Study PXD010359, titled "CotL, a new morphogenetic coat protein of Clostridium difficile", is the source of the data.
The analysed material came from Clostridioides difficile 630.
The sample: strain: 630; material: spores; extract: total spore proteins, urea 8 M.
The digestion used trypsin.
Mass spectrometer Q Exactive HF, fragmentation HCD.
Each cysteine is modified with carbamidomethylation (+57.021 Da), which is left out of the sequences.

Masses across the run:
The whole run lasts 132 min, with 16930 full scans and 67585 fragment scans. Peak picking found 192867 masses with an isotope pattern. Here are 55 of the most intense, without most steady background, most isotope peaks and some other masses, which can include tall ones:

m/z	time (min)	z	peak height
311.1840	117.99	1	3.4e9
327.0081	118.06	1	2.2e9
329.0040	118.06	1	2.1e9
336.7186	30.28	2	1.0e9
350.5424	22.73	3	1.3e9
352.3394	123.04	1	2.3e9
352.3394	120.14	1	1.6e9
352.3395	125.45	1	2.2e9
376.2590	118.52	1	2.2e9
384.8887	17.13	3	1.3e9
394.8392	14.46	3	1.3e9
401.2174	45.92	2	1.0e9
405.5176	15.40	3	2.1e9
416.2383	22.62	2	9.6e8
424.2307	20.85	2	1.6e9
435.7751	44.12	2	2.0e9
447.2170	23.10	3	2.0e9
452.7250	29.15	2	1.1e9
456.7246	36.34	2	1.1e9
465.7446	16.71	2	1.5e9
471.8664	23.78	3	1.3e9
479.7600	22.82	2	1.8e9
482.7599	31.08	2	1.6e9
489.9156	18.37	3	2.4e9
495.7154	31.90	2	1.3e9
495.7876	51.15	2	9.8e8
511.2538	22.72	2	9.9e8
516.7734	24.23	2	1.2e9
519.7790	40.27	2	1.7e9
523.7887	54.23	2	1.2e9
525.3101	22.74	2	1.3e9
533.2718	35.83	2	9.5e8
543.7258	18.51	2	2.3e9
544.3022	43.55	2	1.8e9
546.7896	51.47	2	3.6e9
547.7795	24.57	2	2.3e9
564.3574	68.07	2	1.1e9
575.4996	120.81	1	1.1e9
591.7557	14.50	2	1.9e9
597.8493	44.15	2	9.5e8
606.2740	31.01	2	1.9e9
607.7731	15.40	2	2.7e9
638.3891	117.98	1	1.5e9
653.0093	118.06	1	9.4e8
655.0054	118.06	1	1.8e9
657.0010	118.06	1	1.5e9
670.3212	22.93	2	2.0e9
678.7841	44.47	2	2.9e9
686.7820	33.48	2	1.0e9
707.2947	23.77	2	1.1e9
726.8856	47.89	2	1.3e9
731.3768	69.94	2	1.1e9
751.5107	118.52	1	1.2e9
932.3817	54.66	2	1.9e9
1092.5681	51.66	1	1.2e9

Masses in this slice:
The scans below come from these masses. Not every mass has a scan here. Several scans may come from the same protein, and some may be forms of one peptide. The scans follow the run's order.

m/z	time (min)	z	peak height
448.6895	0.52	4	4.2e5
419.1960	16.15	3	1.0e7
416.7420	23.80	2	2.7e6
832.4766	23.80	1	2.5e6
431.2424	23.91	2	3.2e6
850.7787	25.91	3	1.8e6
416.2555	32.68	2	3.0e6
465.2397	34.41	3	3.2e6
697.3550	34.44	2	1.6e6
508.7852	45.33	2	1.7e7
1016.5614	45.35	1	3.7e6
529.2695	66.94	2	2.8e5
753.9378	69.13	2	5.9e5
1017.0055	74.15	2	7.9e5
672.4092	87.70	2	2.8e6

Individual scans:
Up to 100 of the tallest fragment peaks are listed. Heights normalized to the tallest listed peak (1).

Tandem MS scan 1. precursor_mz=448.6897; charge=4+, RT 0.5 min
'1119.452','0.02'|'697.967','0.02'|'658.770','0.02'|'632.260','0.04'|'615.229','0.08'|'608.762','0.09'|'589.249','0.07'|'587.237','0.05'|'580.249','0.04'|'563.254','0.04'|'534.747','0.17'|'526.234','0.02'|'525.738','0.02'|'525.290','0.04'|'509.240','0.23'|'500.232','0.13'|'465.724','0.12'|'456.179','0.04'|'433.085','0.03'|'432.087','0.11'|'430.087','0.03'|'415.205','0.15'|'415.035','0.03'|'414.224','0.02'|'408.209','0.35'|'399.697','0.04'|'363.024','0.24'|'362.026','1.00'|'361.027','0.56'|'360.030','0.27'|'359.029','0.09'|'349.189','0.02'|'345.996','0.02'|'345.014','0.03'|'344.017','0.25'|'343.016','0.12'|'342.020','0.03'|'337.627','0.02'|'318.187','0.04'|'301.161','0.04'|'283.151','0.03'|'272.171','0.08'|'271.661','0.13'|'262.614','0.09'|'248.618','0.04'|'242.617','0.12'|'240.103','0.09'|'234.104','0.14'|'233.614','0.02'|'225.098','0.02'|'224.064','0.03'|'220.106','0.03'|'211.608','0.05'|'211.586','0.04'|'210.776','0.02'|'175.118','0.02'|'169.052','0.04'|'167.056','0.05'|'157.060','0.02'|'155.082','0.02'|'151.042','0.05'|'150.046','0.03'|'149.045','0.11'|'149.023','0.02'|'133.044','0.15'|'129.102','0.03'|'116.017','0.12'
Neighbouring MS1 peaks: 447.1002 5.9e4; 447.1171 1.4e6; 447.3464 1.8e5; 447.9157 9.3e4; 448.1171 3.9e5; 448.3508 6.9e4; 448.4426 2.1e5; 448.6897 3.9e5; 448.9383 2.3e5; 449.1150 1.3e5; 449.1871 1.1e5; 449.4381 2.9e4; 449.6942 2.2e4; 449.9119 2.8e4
Peak assignments: none
Assignment: unidentified

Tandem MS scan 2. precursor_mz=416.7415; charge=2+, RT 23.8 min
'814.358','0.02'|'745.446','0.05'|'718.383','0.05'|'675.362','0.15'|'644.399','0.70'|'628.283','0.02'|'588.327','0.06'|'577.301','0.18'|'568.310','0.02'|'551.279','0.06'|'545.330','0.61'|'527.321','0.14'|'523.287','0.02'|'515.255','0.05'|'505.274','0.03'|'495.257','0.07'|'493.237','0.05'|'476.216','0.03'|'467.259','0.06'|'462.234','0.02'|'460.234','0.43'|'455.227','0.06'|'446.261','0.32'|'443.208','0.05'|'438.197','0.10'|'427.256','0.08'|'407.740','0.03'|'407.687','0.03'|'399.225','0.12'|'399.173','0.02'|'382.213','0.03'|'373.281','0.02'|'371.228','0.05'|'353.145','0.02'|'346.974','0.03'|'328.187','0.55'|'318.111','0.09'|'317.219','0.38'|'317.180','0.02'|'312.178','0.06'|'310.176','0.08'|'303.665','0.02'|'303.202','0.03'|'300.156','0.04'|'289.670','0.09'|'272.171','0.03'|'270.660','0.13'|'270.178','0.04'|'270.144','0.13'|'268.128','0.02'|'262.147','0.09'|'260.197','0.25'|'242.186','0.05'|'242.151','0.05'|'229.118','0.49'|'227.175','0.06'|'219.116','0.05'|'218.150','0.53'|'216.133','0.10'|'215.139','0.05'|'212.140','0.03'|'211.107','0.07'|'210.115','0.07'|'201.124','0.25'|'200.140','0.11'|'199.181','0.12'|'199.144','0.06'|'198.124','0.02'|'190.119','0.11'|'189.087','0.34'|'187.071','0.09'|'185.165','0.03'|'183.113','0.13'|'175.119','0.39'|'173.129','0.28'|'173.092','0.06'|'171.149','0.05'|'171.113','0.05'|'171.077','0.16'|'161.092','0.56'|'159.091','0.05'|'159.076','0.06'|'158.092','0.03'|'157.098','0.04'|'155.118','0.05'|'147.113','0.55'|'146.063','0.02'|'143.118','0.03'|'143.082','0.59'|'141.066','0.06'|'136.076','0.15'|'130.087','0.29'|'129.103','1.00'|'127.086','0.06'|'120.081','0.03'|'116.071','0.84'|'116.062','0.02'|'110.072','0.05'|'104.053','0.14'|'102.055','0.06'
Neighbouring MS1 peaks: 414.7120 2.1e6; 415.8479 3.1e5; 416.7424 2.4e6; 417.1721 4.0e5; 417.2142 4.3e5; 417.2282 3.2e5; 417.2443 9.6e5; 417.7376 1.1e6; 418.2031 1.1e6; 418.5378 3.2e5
Peak assignments: 147.113 y1 +K, 218.150 y2 +A, 317.219 y3 +V, 545.330 y5 +EV, 644.399 y6 +V, 745.446 y7 +T, 189.087 b2 +ST, 129.103 y1-H2O, 130.087 y1-NH3, 200.140 y2-H2O, 201.124 y2-NH3, 527.321 y5-H2O, 171.077 b2-H2O, 270.144 b3-H2O, 161.092 a2, 407.740 parent-H2O²⁺, 310.176 int. VEV-H2O, 328.187 int. VEV, 399.225 int. EVVA, 427.256 int. VEVV, 102.055 imm. E
Assignment: STVEVVAK (0.95)

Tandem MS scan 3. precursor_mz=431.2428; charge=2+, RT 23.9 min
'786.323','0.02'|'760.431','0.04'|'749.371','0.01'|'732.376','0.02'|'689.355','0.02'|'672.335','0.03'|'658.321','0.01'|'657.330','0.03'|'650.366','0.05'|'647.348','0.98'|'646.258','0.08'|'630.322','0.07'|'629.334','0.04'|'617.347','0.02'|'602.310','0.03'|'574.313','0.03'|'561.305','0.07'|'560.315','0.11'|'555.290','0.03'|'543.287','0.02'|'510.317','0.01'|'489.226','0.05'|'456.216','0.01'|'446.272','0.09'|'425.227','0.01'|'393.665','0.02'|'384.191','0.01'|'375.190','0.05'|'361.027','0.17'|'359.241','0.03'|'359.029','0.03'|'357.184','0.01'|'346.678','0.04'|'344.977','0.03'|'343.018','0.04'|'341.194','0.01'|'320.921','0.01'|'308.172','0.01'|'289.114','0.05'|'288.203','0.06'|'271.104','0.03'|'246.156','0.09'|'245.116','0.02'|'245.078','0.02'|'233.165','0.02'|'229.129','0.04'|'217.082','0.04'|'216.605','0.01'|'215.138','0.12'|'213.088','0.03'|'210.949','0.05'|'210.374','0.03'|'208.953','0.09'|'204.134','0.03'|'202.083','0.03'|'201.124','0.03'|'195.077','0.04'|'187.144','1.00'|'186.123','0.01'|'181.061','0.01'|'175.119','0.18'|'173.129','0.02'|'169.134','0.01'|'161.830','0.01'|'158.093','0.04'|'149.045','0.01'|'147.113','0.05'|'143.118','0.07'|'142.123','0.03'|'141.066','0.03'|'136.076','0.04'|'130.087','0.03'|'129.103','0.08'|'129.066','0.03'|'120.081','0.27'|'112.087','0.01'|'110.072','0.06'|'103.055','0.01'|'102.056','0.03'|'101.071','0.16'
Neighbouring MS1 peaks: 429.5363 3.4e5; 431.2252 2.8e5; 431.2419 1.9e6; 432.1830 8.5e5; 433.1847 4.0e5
Peak assignments: 175.119 y1 +R, 246.156 y2 +A, 359.241 y3 +L, 446.272 y4 +S, 560.315 y5 +N, 647.348 y6 +S, 760.431 y7 +L, 215.138 b2 +TL, 158.093 y1-NH3, 229.129 y2-NH3, 543.287 y5-NH3, 629.334 y6-H2O, 630.322 y6-NH3, 187.144 a2, 173.129 int. LS-CO, 201.124 int. LS, 202.083 int. SN, 271.104 int. SNS-H2O, 289.114 int. SNS, 112.087 imm. R-NH3
Assignment: TLSNSLAR (0.99)

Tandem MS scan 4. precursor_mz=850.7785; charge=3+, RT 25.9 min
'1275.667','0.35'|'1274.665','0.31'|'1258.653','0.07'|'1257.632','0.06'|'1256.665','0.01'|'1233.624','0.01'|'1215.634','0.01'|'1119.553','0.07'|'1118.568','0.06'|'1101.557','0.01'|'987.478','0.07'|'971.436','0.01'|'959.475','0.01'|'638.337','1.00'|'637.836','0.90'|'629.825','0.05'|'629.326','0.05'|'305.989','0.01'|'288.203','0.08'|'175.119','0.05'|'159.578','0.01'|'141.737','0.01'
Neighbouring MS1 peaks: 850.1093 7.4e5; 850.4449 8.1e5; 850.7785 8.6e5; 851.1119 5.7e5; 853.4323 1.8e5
Peak assignments: 1275.667 y12, 638.337 y12²⁺, 629.326 b6, 1274.665 b12, 637.836 b12²⁺, 1258.653 y12-NH3, 629.825 y12-NH3²⁺, 1256.665 b12-H2O, 1257.632 b12-NH3
Assignment: DKTVNAKSIM(ox)GIMSLGLAQGEELK isolated at M+1 (0.55)

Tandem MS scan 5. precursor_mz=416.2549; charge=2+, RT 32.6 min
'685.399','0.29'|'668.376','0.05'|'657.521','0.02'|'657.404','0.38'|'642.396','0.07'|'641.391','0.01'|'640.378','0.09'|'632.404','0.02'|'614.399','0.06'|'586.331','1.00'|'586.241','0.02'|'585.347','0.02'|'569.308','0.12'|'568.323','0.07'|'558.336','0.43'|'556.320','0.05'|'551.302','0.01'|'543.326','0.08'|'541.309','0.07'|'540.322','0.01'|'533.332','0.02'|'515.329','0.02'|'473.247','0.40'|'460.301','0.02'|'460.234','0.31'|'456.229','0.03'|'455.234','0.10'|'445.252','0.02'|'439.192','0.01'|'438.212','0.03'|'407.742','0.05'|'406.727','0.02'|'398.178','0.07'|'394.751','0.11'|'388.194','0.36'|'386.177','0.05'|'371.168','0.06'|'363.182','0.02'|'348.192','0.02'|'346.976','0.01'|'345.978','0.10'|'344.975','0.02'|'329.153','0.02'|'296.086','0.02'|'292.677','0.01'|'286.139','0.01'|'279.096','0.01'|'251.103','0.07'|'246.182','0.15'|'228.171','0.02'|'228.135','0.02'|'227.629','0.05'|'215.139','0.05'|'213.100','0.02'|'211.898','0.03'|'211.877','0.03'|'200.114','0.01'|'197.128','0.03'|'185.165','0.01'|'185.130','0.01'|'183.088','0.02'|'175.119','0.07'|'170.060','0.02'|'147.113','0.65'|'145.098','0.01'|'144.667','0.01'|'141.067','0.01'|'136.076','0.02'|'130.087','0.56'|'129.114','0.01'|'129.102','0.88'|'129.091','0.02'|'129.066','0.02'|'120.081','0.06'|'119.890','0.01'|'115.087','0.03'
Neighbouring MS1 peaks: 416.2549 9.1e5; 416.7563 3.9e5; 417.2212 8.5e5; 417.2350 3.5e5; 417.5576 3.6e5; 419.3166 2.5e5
Peak assignments: none
Assignment: none found

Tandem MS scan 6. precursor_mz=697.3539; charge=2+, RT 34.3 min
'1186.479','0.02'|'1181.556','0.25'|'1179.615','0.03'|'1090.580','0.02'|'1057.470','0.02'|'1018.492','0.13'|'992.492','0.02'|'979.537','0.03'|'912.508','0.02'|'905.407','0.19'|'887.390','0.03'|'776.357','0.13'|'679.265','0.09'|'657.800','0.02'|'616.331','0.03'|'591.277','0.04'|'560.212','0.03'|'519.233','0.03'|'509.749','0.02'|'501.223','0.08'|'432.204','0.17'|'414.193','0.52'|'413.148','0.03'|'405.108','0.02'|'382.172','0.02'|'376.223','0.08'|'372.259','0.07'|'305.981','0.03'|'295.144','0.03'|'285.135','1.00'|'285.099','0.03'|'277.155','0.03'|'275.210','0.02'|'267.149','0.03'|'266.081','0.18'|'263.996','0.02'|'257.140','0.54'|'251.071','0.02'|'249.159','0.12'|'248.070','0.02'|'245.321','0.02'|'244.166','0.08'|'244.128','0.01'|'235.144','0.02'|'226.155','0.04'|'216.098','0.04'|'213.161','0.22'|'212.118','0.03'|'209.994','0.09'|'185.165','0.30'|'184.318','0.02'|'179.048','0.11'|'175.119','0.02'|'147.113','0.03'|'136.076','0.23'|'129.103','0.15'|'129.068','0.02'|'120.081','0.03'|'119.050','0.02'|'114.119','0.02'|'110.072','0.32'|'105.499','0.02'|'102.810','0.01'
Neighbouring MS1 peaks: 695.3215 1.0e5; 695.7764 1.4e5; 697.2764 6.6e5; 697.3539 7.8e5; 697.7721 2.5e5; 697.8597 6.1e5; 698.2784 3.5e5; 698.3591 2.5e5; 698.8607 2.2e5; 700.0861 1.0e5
Peak assignments: 147.113 y1 +K, 244.166 y2 +P, 372.259 y3 +K, 616.331 y5 +ED, 776.357 y6 +C, 905.407 y7 +E, 1018.492 y8 +L, 509.749 y8²⁺, 1181.556 y9 +Y, 591.277 y9²⁺, 213.161 b2 +IV, 376.223 b3 +Y, 129.103 y1-H2O, 226.155 y2-H2O, 887.390 y7-H2O, 185.165 a2, 405.108 int. CED, 136.076 imm. Y
Assignment: IVYLECEDKPK (0.99)

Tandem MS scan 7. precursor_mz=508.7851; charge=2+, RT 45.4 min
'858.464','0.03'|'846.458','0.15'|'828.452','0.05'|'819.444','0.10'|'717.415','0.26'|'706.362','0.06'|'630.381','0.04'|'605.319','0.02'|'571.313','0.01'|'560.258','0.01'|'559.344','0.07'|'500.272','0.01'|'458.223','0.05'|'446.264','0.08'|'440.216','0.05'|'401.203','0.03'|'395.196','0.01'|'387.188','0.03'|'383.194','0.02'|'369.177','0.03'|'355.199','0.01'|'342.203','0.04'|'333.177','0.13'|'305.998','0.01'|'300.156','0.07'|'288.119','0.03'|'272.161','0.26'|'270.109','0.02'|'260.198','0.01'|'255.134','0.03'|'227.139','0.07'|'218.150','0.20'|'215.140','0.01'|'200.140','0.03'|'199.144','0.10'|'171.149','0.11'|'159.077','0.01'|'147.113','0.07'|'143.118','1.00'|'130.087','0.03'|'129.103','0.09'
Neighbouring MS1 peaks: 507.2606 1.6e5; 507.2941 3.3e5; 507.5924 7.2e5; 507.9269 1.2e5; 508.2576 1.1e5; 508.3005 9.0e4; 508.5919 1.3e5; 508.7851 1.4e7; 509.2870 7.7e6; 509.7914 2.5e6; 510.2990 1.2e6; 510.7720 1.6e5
Peak assignments: 147.113 y1 +K, 260.198 y2 +I, 630.381 y5 +LEQ, 717.415 y6 +S, 300.156 b3 +EGI, 387.188 b4 +S, 500.272 b5 +L, 129.103 y1-H2O, 130.087 y1-NH3, 369.177 b4-H2O, 159.077 a2, 272.161 a3, 458.223 int. SLEQ
Assignment: EGISLEQIK (0.85)

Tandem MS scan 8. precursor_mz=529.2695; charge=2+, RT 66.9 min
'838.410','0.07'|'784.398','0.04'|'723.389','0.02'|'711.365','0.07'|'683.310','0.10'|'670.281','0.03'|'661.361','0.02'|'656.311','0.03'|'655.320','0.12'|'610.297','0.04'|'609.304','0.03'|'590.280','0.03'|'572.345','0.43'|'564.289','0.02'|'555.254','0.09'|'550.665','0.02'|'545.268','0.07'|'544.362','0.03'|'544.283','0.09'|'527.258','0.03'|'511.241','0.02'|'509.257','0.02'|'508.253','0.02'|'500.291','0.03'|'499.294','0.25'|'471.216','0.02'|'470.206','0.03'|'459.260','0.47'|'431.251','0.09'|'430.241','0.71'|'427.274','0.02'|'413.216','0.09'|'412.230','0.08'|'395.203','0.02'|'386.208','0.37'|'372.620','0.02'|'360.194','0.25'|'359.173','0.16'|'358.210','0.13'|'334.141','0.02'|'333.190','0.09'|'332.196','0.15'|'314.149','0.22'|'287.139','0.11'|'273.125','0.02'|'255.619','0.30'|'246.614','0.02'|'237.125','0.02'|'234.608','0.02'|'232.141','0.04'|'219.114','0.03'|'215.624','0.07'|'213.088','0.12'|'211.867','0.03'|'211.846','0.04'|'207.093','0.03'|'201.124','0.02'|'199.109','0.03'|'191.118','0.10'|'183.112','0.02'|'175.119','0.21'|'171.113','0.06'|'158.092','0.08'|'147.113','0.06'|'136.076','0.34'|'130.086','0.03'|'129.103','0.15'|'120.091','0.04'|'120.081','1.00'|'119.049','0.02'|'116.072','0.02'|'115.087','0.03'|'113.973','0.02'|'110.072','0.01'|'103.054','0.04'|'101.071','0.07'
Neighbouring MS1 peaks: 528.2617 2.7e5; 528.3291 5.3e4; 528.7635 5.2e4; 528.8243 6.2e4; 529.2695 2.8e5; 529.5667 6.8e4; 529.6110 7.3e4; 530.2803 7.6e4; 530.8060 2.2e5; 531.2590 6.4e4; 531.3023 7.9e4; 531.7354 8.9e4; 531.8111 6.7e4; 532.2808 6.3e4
Peak assignments: none
Assignment: no peptide assigned

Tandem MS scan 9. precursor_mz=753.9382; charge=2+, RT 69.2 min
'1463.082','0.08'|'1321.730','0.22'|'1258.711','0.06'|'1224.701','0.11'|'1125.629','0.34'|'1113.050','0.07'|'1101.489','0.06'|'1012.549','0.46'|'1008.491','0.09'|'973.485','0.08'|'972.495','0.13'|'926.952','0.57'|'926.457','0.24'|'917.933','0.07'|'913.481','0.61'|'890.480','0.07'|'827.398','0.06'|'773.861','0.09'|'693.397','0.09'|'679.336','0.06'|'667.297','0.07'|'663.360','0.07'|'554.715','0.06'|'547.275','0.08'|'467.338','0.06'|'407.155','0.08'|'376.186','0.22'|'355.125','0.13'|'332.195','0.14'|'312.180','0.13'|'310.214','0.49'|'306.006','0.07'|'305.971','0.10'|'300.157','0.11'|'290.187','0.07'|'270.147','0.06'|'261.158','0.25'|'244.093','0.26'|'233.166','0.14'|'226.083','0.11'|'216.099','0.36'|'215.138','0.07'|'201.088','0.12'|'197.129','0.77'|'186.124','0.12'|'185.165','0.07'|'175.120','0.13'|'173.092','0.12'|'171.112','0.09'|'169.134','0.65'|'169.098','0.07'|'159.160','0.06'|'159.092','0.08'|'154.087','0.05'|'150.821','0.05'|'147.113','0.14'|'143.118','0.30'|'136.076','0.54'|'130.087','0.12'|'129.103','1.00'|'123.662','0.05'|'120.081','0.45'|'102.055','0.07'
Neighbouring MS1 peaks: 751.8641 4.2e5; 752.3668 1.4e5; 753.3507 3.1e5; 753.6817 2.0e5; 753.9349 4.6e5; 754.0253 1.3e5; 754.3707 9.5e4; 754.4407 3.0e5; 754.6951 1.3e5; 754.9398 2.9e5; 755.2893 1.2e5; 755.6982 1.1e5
Peak assignments: 147.113 y1 +K, 261.158 y2 +N, 332.195 y3 +A, 693.397 y6 +FTL, 913.481 y8 +GY, 1012.549 y9 +V, 1125.629 y10 +I, 1224.701 y11 +V, 186.124 b2 +GK, 129.103 y1-H2O, 130.087 y1-NH3, 169.098 b2-NH3, 310.214 int. PVI, 120.081 imm. F, 136.076 imm. Y
Assignment: GKPVIVGYFTLANK (0.99)

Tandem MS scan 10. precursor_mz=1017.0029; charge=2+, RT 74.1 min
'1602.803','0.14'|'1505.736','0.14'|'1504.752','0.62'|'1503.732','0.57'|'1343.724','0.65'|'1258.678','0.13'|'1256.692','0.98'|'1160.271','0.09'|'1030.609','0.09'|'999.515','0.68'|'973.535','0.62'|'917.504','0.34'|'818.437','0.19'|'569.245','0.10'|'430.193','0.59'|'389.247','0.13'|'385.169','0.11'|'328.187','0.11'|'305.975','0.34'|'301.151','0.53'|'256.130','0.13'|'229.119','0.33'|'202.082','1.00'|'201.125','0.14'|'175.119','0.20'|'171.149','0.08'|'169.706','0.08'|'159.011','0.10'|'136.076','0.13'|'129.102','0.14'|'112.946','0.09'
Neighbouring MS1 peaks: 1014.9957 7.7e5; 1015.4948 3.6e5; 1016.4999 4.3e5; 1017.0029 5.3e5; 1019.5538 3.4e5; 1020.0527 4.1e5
Peak assignments: 175.119 y1 +R, 389.247 y3 +TL, 818.437 y7, 917.504 y8 +V, 1030.609 y9 +I, 1256.692 y11 +PE, 1343.724 y12 +S, 1503.732 y13 +C, 1602.803 y14 +V, 202.082 b2 +SN, 301.151 b3 +V, 430.193 b4 +E, 201.125 int. VE-CO, 229.119 int. VE, 328.187 int. VEV
Assignment: SNVEVCSPEIVNSVETLR isolated at M+1 (0.99)

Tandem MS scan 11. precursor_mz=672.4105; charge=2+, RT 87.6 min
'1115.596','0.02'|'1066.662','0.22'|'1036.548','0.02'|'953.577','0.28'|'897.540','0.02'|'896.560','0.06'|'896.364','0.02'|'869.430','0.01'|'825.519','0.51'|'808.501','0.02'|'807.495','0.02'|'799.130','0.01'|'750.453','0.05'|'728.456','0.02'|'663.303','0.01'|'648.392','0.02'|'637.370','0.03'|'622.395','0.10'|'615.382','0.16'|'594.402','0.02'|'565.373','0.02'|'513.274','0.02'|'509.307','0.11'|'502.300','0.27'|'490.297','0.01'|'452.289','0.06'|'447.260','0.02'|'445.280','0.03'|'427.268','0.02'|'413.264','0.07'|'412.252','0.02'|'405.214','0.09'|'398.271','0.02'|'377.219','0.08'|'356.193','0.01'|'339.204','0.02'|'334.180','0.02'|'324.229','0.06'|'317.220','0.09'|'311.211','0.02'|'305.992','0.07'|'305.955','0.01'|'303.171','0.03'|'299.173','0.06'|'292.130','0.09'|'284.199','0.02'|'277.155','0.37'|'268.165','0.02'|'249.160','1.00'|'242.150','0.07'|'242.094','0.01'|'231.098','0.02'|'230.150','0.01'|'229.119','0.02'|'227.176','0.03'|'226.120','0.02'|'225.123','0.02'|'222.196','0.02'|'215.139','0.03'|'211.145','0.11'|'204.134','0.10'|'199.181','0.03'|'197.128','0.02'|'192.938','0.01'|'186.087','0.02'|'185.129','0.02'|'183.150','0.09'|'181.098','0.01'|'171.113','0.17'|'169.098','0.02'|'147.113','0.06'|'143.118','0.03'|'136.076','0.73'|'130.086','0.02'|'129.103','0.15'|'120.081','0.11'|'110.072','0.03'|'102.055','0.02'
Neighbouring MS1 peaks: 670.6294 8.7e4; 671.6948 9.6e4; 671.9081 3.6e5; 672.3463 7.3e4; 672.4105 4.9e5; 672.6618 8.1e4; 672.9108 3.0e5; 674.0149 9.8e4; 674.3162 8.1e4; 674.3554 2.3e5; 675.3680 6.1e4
Peak assignments: 147.113 y1 +K, 204.134 y2 +G, 317.220 y3 +I, 445.280 y4 +Q, 502.300 y5 +G, 615.382 y6 +I, 825.519 y8 +PL, 413.264 y8²⁺, 896.560 y9 +A, 953.577 y10 +G, 1066.662 y11 +I, 277.155 b2 +YI, 447.260 b4 +IG, 129.103 y1-H2O, 130.086 y1-NH3, 427.268 y4-H2O, 249.160 a2, 143.118 int. IG-CO, 169.098 int. AP, 171.113 int. IG, 183.150 int. PL-CO, 186.087 int. GQ, 199.181 int. II-CO, 211.145 int. PL, 226.120 int. GAP, 227.176 int. II, 242.150 int. QI, 284.199 int. IIG, 299.173 int. IGQ, 324.229 int. PLI, 339.204 int. IGAP, 356.193 int. GQIG, 412.252 int. LIGQ, 509.307 int. PLIGQ, 622.395 int. PLIGQI, 136.076 imm. Y
Assignment: YIIGAPLIGQIGK isolated at M+1 (0.99)

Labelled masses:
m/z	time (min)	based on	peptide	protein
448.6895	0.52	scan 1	unknown	-
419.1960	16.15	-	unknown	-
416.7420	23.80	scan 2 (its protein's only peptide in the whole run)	STVEVVAK	ptsH (rests on one peptide)
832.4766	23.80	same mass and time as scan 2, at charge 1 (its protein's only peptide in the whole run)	STVEVVAK	ptsH (rests on one peptide)
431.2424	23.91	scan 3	TLSNSLAR	Phage protein (Q184B5)
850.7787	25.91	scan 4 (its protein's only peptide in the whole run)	DKTVNAKSIM(ox)GIMSLGLAQGEELK isolated at M+1 (uncertain)	ptsH, if the peptide is right (rests on one peptide)
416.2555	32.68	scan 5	unknown	-
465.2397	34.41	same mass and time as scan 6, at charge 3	IVYLECEDKPK	Phage protein (Q184B5)
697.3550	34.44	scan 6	IVYLECEDKPK	Phage protein (Q184B5)
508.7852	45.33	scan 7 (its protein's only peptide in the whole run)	EGISLEQIK	Uncharacterized protein (A0A2U9ADC1) (rests on one peptide)
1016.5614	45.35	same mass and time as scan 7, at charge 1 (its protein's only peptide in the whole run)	EGISLEQIK	Uncharacterized protein (A0A2U9ADC1) (rests on one peptide)
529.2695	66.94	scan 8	unknown	-
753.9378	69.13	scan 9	GKPVIVGYFTLANK	Phage protein (Q184B5)
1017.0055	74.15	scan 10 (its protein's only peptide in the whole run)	SNVEVCSPEIVNSVETLR isolated at M+1	adhE (rests on one peptide)
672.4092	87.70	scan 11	YIIGAPLIGQIGK isolated at M+1	Phage protein (Q184B5)

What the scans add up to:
- Scans 3, 6, 9 and 11: 4 peptides of Phage protein (CD630_29260, Q184B5). These scans cover residues 64-77, 85-92, 107-119 and 153-163 of its 203 residues.